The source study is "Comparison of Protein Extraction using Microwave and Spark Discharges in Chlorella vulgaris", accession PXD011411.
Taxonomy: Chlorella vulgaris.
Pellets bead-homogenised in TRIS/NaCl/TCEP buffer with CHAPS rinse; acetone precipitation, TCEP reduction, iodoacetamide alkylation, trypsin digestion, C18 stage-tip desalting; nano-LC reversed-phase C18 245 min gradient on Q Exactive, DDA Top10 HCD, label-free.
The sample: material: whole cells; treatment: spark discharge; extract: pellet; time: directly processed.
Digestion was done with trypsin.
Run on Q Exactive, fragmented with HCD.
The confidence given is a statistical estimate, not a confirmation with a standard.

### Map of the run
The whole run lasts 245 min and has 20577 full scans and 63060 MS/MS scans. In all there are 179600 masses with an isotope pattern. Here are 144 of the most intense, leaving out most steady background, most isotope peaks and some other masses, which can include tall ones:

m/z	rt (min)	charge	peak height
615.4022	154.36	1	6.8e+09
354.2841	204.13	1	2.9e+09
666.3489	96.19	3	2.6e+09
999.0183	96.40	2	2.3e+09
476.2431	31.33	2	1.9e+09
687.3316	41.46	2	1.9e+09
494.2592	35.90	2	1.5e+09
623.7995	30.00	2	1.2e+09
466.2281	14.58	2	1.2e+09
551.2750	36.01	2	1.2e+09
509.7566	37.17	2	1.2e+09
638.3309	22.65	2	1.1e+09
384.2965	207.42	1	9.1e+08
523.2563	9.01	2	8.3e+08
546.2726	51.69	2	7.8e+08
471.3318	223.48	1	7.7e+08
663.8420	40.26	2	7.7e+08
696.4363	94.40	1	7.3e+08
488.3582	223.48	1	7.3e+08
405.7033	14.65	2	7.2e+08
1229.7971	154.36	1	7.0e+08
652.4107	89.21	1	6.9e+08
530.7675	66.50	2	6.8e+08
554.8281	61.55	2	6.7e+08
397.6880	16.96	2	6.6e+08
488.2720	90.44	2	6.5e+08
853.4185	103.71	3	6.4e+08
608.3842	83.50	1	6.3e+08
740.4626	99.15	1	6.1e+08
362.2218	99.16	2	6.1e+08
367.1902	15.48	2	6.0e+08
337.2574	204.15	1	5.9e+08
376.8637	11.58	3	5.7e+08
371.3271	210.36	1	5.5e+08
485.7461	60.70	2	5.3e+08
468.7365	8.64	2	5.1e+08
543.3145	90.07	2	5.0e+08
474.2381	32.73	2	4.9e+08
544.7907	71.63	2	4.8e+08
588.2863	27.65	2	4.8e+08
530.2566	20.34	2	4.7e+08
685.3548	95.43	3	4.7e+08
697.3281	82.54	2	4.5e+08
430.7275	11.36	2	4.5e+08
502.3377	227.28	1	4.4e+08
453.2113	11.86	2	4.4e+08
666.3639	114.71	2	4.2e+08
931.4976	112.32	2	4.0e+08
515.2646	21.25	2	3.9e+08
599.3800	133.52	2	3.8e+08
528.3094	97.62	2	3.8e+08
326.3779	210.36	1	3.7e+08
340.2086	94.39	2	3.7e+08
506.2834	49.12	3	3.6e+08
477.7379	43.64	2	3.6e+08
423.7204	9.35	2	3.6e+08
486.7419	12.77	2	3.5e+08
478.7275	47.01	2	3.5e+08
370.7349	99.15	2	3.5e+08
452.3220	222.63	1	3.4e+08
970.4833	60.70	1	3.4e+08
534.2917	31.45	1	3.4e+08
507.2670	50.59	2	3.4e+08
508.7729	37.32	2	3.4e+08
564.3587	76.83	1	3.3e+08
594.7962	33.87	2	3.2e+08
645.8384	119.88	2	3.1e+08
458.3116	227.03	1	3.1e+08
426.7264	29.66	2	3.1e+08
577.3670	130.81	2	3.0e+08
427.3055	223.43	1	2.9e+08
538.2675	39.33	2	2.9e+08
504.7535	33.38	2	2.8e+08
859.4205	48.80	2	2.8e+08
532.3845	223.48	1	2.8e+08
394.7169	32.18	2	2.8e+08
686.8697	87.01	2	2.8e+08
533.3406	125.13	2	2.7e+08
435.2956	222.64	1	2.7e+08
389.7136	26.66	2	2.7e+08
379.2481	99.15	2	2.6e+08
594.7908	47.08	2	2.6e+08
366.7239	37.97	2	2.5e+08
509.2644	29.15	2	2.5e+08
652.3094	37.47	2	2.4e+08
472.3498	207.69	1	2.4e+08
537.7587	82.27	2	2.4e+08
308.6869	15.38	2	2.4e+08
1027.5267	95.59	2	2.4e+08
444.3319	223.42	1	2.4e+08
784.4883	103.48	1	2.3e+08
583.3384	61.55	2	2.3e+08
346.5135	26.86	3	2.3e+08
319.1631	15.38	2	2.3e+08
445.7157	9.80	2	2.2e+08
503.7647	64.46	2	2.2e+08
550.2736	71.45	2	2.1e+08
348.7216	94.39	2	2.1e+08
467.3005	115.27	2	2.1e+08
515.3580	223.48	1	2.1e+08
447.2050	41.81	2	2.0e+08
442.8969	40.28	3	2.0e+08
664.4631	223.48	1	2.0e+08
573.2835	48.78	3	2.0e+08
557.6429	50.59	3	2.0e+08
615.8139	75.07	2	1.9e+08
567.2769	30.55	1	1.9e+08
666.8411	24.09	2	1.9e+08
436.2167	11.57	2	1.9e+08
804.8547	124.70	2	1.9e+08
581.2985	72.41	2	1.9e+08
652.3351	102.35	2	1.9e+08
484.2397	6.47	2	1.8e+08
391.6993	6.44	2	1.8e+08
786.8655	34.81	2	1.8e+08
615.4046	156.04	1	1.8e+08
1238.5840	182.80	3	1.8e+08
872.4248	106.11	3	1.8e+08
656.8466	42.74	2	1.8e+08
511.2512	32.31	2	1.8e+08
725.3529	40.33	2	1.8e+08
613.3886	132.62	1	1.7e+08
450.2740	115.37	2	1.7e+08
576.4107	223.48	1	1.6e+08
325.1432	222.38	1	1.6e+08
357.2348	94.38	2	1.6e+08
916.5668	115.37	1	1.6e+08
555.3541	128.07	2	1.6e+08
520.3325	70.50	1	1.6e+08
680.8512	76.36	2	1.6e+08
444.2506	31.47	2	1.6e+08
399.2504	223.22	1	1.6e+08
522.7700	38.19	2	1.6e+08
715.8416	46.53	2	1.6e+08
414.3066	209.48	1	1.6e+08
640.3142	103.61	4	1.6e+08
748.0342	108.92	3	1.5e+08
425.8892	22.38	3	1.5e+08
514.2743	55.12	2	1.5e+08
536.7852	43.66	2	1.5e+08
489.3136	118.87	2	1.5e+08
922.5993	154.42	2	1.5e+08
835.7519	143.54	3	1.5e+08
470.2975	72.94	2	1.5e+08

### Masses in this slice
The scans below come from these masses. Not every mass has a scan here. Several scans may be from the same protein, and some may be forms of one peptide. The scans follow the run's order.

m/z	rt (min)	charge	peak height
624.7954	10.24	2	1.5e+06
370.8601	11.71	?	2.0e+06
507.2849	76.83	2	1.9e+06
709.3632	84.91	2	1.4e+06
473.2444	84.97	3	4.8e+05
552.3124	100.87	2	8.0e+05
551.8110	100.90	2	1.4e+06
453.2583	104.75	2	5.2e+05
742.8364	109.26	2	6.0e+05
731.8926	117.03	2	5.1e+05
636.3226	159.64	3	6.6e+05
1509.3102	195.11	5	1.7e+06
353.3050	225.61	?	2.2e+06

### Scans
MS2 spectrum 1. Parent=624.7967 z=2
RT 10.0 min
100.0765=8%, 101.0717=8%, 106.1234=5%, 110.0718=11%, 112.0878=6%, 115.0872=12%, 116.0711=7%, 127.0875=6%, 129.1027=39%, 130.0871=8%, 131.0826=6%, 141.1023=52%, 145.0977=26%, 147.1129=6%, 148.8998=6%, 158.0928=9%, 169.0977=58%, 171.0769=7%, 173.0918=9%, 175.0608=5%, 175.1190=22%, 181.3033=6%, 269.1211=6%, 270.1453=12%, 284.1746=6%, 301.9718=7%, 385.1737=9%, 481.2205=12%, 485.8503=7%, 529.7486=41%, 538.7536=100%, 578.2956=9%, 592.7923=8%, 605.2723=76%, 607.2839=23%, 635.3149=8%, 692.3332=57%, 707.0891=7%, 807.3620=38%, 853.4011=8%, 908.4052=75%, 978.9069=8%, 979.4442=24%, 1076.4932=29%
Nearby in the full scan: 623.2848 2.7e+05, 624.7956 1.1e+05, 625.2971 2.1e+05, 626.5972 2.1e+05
What each peak is: 175.1190 -> y(1); 578.2956 -> y(6); 635.3149 -> y(7); 692.3332 -> y(8); 807.3620 -> y(9); 908.4052 -> y(10); 979.4442 -> y(11); 1076.4932 -> y(12); 538.7536 -> y(12)²⁺; 173.0918 -> b(2); 270.1453 -> b(3); 158.0928 -> y(1)-NH3; 481.2205 -> y(11)-H2O²⁺; 529.7486 -> y(12)-H2O²⁺; 145.0977 -> a(2); 141.1023 -> internal PA-CO; 169.0977 -> internal PA; 385.1737 -> internal PATD; 112.0878 -> immonium R-NH3
Putative peptide: ATPATDGGTSTGGR
How sure: 0.99
Other possibilities: -
Source protein: DEK-C domain-containing protein (D9Q98_010003, A0A9D4YT62)

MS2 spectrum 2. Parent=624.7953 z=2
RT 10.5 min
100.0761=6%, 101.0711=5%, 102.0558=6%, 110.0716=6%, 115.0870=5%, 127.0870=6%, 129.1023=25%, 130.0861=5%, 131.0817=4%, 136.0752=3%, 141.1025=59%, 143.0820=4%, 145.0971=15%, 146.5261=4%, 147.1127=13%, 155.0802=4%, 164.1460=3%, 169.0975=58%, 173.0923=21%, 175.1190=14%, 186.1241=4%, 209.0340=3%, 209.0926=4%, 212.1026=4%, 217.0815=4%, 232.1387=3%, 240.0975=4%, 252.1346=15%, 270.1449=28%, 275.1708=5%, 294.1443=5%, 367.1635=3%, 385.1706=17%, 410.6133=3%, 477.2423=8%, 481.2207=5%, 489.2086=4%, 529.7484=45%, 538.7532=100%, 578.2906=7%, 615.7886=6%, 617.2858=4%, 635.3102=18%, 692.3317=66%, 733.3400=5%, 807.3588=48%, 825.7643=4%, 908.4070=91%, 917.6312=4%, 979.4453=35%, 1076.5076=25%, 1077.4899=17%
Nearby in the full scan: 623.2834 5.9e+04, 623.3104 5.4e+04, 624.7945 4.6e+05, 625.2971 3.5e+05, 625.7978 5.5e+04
Same precursor as scan 1. The peaks in common include that scan's y(1), y(6), y(7), y(8), y(9), y(10), y(11) and y(12)²⁺.
What each peak is: 175.1190 -> y(1); 232.1387 -> y(2); 477.2423 -> y(5); 578.2906 -> y(6); 635.3102 -> y(7); 692.3317 -> y(8); 807.3588 -> y(9); 908.4070 -> y(10); 979.4453 -> y(11); 538.7532 -> y(12)²⁺; 173.0923 -> b(2); 270.1449 -> b(3); 481.2207 -> y(11)-H2O²⁺; 529.7484 -> y(12)-H2O²⁺; 155.0802 -> b(2)-H2O; 252.1346 -> b(3)-H2O; 145.0971 -> a(2); 615.7886 -> p-H2O²⁺; 141.1025 -> internal PA-CO; 169.0975 -> internal PA; 217.0815 -> internal TD; 385.1706 -> internal PATD
Putative peptide: ATPATDGGTSTGGR
How sure: 0.99
Other possibilities: -
Source protein: DEK-C domain-containing protein (D9Q98_010003, A0A9D4YT62)

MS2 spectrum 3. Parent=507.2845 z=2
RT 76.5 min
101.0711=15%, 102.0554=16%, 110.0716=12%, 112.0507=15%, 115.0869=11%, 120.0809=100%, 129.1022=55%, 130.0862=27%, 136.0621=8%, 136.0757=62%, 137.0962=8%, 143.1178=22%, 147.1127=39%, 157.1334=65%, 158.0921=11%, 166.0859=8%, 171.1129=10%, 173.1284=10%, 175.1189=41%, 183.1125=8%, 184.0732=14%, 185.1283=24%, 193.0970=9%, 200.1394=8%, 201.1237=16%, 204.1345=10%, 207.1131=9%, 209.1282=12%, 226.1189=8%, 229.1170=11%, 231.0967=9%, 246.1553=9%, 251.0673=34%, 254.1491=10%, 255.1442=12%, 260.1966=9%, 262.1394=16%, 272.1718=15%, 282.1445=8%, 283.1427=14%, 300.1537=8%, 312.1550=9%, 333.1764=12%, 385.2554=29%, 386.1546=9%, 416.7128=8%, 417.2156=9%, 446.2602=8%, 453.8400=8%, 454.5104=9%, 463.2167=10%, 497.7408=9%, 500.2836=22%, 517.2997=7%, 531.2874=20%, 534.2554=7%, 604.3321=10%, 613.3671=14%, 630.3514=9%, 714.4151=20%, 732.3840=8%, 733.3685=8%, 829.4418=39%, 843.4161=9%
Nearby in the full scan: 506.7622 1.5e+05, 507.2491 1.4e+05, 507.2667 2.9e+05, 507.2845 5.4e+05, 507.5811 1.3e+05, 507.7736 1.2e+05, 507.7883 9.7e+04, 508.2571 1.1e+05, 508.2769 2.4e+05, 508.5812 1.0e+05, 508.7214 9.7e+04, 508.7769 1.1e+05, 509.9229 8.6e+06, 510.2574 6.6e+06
What each peak is: 175.1189 -> y(1); 272.1718 -> y(2); 385.2554 -> y(3); 500.2836 -> y(4); 613.3671 -> y(5); 714.4151 -> y(6); 829.4418 -> y(7); 185.1283 -> b(2); 300.1537 -> b(3); 158.0921 -> y(1)-NH3; 255.1442 -> y(2)-NH3; 282.1445 -> b(3)-H2O; 157.1334 -> a(2)
Putative peptide: ALDTLDLPR
How sure: 0.99
Other possibilities: -
Source protein: DEK-C domain-containing protein (D9Q98_010003, A0A9D4YT62)

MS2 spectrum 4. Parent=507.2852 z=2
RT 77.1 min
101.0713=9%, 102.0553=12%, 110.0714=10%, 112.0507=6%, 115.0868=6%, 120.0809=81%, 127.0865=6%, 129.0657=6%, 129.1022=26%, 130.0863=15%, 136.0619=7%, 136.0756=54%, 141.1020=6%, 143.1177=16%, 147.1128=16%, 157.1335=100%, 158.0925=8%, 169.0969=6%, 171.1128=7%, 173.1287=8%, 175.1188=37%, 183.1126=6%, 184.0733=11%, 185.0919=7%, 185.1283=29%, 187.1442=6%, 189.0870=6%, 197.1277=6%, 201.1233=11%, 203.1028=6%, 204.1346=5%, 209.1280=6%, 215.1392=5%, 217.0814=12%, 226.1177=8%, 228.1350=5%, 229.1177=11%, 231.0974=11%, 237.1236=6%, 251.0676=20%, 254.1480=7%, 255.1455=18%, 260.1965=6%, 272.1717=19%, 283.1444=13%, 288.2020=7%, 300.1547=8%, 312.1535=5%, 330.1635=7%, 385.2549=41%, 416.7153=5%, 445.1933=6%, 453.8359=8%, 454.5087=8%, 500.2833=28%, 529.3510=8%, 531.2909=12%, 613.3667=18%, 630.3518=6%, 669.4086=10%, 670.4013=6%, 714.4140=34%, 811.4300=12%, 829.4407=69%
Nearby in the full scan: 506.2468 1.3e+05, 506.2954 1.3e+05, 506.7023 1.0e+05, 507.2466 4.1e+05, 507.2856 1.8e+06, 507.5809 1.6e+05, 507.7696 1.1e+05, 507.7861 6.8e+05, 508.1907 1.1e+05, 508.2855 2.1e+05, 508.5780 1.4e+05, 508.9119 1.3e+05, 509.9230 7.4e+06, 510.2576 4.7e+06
Same precursor as scan 3. Shared peaks include that scan's b(3), y(1), y(2), y(3), y(4), y(5), y(6) and y(7).
What each peak is: 175.1188 -> y(1); 272.1717 -> y(2); 385.2549 -> y(3); 500.2833 -> y(4); 613.3667 -> y(5); 714.4140 -> y(6); 829.4407 -> y(7); 185.1283 -> b(2); 300.1547 -> b(3); 158.0925 -> y(1)-NH3; 255.1455 -> y(2)-NH3; 811.4300 -> y(7)-H2O; 157.1335 -> a(2); 187.1442 -> internal TL-CO; 189.0870 -> internal DT-CO; 197.1277 -> internal TL-H2O; 201.1233 -> internal LD-CO; 215.1392 -> internal TL; 217.0814 -> internal DT; 229.1177 -> internal LD; 312.1535 -> internal LDT-H2O; 330.1635 -> internal LDT; 445.1933 -> internal DTLD
Putative peptide: ALDTLDLPR
How sure: 0.99
Other possibilities: -
Source protein: DEK-C domain-containing protein (D9Q98_010003, A0A9D4YT62)

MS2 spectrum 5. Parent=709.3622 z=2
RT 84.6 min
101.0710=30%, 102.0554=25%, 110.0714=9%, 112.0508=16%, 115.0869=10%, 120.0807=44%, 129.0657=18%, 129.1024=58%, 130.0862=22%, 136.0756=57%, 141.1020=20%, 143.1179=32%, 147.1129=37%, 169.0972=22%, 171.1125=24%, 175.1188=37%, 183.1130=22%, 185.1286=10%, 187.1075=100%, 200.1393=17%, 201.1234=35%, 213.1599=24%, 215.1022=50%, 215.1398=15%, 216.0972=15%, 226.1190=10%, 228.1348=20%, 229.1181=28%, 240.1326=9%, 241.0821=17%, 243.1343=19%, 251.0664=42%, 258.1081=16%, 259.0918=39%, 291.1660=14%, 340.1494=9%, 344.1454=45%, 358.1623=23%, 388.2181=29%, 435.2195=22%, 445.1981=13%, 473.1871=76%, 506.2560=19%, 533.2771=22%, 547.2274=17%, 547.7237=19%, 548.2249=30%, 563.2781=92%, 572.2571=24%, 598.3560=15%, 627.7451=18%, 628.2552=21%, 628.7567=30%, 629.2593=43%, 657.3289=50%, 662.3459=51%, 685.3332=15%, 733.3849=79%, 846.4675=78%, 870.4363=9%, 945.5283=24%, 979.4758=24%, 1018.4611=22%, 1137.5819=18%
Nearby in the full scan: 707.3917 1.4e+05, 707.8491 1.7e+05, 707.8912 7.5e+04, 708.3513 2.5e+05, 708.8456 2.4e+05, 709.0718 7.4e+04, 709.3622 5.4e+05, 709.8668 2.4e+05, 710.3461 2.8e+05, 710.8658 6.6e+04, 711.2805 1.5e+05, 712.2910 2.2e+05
What each peak is: 147.1129 -> y(1); 291.1660 -> y(3); 435.2195 -> y(5); 506.2560 -> y(6); 563.2781 -> y(7); 662.3459 -> y(8); 733.3849 -> y(9); 846.4675 -> y(10); 945.5283 -> y(11); 215.1022 -> b(2); 344.1454 -> b(3); 473.1871 -> b(4); 572.2571 -> b(5); 685.3332 -> b(6); 129.1024 -> y(1)-H2O; 130.0862 -> y(1)-NH3; 187.1075 -> a(2); 216.0972 -> internal AGS; 228.1348 -> internal AVG; 340.1494 -> internal VEE-H2O; 358.1623 -> internal VEE; 102.0554 -> immonium E
Putative peptide: DVEEVLAVGAGSGSK
How sure: 0.99
Other possibilities: -
Source protein: DEK-C domain-containing protein (D9Q98_010003, A0A9D4YT62)

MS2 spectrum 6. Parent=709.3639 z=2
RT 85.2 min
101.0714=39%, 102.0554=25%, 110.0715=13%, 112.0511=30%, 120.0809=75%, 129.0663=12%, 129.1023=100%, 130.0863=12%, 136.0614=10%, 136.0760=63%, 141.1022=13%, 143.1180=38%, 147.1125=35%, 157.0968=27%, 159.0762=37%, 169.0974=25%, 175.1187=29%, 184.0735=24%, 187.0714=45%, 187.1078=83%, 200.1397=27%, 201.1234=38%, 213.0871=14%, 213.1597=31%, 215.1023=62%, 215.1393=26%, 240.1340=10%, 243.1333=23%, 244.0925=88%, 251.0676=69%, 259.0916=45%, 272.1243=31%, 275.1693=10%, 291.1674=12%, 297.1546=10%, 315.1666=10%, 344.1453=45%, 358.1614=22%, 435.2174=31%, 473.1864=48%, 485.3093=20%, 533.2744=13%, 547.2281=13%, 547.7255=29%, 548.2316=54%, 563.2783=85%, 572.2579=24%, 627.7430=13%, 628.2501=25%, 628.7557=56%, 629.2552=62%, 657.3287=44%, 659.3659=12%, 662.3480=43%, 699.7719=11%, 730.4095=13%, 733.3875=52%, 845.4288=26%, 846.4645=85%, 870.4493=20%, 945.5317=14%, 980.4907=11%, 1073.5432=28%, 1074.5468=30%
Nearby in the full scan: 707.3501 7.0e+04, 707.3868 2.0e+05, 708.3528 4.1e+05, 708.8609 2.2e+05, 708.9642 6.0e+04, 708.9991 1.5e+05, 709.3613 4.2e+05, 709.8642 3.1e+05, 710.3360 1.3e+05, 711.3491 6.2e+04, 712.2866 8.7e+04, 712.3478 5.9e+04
The same precursor as scan 5. The peaks in common include that scan's y(1), y(3), y(5), y(7), y(8), y(9), y(10) and y(11).
What each peak is: 147.1125 -> y(1); 291.1674 -> y(3); 435.2174 -> y(5); 563.2783 -> y(7); 662.3480 -> y(8); 733.3875 -> y(9); 846.4645 -> y(10); 945.5317 -> y(11); 215.1023 -> b(2); 344.1453 -> b(3); 473.1864 -> b(4); 572.2579 -> b(5); 129.1023 -> y(1)-H2O; 130.0863 -> y(1)-NH3; 187.1078 -> a(2); 358.1614 -> internal VEE; 102.0554 -> immonium E
Putative peptide: DVEEVLAVGAGSGSK
How sure: 0.99
Other possibilities: -
Source protein: DEK-C domain-containing protein (D9Q98_010003, A0A9D4YT62)

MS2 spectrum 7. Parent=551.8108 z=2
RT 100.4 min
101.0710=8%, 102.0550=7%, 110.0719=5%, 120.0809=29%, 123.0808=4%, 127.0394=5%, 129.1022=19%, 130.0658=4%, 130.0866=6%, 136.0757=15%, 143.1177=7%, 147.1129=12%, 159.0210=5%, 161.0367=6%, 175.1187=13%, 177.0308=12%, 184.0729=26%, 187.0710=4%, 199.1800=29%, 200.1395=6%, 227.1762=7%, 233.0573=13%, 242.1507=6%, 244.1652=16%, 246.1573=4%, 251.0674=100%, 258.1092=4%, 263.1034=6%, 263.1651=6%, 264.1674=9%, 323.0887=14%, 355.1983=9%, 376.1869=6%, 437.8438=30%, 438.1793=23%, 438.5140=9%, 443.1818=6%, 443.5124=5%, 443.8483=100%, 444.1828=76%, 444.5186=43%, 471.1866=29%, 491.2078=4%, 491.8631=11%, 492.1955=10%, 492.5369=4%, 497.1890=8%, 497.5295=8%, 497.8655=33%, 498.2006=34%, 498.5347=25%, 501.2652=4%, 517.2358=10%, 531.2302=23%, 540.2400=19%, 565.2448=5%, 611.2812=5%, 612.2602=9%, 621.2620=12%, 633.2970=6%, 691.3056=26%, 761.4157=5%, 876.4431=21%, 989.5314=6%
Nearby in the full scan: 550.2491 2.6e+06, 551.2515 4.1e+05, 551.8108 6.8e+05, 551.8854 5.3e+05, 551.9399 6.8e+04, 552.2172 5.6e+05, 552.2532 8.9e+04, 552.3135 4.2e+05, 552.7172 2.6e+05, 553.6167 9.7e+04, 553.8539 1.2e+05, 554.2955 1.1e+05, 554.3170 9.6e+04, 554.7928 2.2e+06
What each peak is: 147.1129 -> y(1); 244.1652 -> y(2); 501.2652 -> y(4); 761.4157 -> y(6); 876.4431 -> y(7); 989.5314 -> y(8); 227.1762 -> b(2); 129.1022 -> y(1)-H2O; 130.0866 -> y(1)-NH3; 355.1983 -> y(3)-H2O; 199.1800 -> a(2); 101.0710 -> immonium Q; 102.0550 -> immonium E; 120.0809 -> immonium F
Putative peptide: ILDFLQEPK
How sure: 0.90
Other possibilities: -
Source protein: DEK-C domain-containing protein (D9Q98_010003, A0A9D4YT62)

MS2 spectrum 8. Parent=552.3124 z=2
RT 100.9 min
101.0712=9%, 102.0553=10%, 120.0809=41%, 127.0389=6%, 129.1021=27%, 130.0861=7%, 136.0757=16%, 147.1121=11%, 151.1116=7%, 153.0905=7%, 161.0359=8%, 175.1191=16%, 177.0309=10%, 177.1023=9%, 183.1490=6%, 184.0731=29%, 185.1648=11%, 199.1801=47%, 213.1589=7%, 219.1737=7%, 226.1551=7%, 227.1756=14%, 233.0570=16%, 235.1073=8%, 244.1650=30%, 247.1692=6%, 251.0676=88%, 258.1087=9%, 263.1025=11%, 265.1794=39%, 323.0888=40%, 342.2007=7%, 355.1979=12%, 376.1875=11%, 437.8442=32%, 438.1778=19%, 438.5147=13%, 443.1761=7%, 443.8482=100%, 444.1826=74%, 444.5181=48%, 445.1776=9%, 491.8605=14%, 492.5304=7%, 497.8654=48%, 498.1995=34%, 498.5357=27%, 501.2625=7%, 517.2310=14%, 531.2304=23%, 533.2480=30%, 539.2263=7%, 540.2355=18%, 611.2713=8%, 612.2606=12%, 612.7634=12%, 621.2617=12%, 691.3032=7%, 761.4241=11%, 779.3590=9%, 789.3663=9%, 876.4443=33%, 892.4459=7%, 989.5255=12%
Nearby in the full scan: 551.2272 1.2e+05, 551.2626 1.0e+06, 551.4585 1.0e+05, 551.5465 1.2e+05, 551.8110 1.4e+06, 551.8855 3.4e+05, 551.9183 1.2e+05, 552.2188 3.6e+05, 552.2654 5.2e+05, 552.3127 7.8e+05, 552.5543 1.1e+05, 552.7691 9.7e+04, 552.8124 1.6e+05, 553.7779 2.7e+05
What each peak is: 147.1121 -> y(1); 244.1650 -> y(2); 501.2625 -> y(4); 761.4241 -> y(6); 876.4443 -> y(7); 989.5255 -> y(8); 227.1756 -> b(2); 342.2007 -> b(3); 129.1021 -> y(1)-H2O; 130.0861 -> y(1)-NH3; 226.1551 -> y(2)-H2O; 355.1979 -> y(3)-H2O; 199.1801 -> a(2); 101.0712 -> immonium Q; 102.0553 -> immonium E; 120.0809 -> immonium F
Putative peptide: ILDFLQEPK with an M+1 precursor
How sure: 0.90
Other possibilities: -
Source protein: DEK-C domain-containing protein (D9Q98_010003, A0A9D4YT62)

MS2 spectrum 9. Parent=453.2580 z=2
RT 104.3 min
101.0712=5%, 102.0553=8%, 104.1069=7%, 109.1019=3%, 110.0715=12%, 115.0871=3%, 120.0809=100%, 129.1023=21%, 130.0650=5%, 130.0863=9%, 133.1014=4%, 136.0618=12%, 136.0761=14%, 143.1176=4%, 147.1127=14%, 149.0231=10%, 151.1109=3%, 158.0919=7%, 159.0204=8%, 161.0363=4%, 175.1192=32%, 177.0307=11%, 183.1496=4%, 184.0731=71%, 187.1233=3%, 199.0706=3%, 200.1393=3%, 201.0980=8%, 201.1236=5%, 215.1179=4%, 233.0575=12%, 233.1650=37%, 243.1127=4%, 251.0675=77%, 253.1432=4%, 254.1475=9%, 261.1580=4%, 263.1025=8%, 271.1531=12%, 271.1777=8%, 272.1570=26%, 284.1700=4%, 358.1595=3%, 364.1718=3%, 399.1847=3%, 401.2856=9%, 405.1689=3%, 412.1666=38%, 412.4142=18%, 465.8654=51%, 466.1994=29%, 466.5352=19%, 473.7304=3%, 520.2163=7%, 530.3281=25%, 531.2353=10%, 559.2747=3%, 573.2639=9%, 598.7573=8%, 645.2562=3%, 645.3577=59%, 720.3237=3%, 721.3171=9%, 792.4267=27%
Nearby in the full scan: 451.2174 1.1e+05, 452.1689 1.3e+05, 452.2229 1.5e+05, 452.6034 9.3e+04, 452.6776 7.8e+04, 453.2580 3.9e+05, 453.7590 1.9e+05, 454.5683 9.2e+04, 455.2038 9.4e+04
What each peak is: 175.1192 -> y(1); 401.2856 -> y(3); 530.3281 -> y(4); 645.3577 -> y(5); 792.4267 -> y(6); 261.1580 -> b(2); 158.0919 -> y(1)-NH3; 271.1777 -> y(2)-NH3; 233.1650 -> a(2); 358.1595 -> internal DEL; 102.0553 -> immonium E; 120.0809 -> immonium F
Putative peptide: LFDELLR
How sure: 0.95
Other possibilities: -
Source protein: Chalcone isomerase domain-containing protein (D9Q98_005106, A0A9D4YWL5)

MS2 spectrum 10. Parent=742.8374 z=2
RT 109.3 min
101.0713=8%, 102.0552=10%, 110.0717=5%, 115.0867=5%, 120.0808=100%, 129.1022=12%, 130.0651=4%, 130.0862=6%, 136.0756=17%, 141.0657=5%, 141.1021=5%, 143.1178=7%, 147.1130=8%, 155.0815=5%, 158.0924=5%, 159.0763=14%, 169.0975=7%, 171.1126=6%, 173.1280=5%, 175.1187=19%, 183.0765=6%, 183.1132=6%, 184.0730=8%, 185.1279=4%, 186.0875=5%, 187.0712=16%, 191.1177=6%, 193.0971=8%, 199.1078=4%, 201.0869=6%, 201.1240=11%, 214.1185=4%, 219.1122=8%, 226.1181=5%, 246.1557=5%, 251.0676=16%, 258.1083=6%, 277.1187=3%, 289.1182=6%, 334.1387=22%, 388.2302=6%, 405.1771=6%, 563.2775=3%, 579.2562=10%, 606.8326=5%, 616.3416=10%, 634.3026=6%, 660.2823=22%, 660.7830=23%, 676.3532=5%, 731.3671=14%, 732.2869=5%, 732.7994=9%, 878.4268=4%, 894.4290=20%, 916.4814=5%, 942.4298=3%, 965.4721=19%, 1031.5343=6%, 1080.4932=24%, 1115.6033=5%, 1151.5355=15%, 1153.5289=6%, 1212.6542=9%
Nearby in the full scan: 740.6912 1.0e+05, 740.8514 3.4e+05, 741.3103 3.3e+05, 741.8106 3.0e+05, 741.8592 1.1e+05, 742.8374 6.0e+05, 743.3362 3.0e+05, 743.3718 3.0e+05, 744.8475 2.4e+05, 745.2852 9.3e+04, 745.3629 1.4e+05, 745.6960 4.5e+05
What each peak is: 175.1187 -> y(1); 246.1557 -> y(2); 388.2302 -> y(4); 616.3416 -> y(6); 731.3671 -> y(7); 894.4290 -> y(8); 965.4721 -> y(9); 1080.4932 -> y(10); 1151.5355 -> y(11); 187.0712 -> b(2); 334.1387 -> b(3); 405.1771 -> b(4); 158.0924 -> y(1)-NH3; 159.0763 -> a(2); 143.1178 -> internal VA-CO; 171.1126 -> internal VA; 191.1177 -> internal AF-CO; 214.1185 -> internal AAA; 219.1122 -> internal AF; 258.1083 -> internal ADA; 102.0552 -> immonium E; 120.0808 -> immonium F; 136.0756 -> immonium Y
Putative peptide: DAFADAYDEVAAAR
How sure: 0.99
Other possibilities: -
Source protein: ACT domain-containing protein (D9Q98_004206, A0A9D4TSS4)

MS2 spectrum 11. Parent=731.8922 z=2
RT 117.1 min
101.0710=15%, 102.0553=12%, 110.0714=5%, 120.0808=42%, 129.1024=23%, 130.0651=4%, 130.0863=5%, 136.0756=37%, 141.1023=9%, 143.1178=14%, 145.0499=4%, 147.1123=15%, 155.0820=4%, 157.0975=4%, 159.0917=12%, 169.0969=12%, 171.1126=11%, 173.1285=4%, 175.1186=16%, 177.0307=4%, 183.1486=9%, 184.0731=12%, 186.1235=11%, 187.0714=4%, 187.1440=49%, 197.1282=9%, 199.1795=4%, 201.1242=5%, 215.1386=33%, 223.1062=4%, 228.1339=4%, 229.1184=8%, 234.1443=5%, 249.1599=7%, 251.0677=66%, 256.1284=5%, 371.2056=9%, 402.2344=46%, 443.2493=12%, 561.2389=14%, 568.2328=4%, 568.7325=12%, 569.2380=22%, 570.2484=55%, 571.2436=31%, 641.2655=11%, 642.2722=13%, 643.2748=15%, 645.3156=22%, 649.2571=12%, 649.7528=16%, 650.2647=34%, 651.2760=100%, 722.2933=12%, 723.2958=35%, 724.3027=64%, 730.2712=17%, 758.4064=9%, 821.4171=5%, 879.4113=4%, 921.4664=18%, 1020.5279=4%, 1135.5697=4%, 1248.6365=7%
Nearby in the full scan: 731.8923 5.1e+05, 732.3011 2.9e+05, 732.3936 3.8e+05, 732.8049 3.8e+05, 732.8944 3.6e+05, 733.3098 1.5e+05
What each peak is: 147.1123 -> y(1); 234.1443 -> y(2); 402.2344 -> y(4); 645.3156 -> y(7); 758.4064 -> y(8); 921.4664 -> y(9); 1020.5279 -> y(10); 1135.5697 -> y(11); 1248.6365 -> y(12); 215.1386 -> b(2); 443.2493 -> b(4); 129.1024 -> y(1)-H2O; 130.0863 -> y(1)-NH3; 197.1282 -> b(2)-H2O; 187.1440 -> a(2); 256.1284 -> internal PAS; 136.0756 -> immonium Y
Putative peptide: TLLDVYLGADPASK
How sure: 0.99
Other possibilities: -
Source protein: Chalcone isomerase domain-containing protein (D9Q98_005106, A0A9D4YWL5)

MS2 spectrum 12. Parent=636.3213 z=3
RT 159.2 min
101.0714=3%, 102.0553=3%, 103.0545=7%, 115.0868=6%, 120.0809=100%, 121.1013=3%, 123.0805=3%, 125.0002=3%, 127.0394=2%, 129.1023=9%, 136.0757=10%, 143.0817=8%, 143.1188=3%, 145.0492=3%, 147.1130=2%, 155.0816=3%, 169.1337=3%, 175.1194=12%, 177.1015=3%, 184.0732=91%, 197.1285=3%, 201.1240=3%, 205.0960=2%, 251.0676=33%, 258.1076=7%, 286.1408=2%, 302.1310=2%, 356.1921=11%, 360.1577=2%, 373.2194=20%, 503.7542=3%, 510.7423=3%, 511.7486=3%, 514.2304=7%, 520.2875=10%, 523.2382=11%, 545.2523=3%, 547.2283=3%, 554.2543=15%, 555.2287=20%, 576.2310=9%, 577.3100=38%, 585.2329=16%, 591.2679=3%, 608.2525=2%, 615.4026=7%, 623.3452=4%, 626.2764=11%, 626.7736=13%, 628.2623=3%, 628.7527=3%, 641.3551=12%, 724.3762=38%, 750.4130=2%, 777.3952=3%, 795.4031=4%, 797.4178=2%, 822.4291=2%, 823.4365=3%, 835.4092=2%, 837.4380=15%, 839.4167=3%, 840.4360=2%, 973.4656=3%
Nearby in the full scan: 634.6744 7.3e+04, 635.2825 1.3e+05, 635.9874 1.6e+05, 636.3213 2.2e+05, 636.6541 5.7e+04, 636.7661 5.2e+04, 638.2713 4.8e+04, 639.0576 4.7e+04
What each peak is: no assignments
Putative peptide: no confident match

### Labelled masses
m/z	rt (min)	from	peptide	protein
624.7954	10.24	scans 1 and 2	ATPATDGGTSTGGR	DEK-C domain-containing protein (A0A9D4YT62)
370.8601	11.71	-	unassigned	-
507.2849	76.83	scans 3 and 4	ALDTLDLPR	DEK-C domain-containing protein (A0A9D4YT62)
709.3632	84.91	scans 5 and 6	DVEEVLAVGAGSGSK	DEK-C domain-containing protein (A0A9D4YT62)
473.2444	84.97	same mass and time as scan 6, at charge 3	DVEEVLAVGAGSGSK	DEK-C domain-containing protein (A0A9D4YT62)
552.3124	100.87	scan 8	ILDFLQEPK with an M+1 precursor	DEK-C domain-containing protein (A0A9D4YT62)
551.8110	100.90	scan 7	ILDFLQEPK	DEK-C domain-containing protein (A0A9D4YT62)
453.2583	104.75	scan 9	LFDELLR	Chalcone isomerase domain-containing protein (A0A9D4YWL5)
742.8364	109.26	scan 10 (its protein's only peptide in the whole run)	DAFADAYDEVAAAR	ACT domain-containing protein (A0A9D4TSS4) (rests on one peptide)
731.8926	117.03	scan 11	TLLDVYLGADPASK	Chalcone isomerase domain-containing protein (A0A9D4YWL5)
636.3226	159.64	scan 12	unassigned	-
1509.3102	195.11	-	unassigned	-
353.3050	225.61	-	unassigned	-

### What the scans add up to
- Scans 1, 2, 3, 4, 5, 6, 7 and 8: 4 peptides of DEK-C domain-containing protein (D9Q98_010003, A0A9D4YT62). These scans cover residues 72-85, 105-119, 196-204 and 216-224 of its 513 residues.
- Scans 9 and 11: 2 peptides of Chalcone isomerase domain-containing protein (D9Q98_005106, A0A9D4YWL5). These scans cover residues 87-93 and 183-196 of its 212 residues.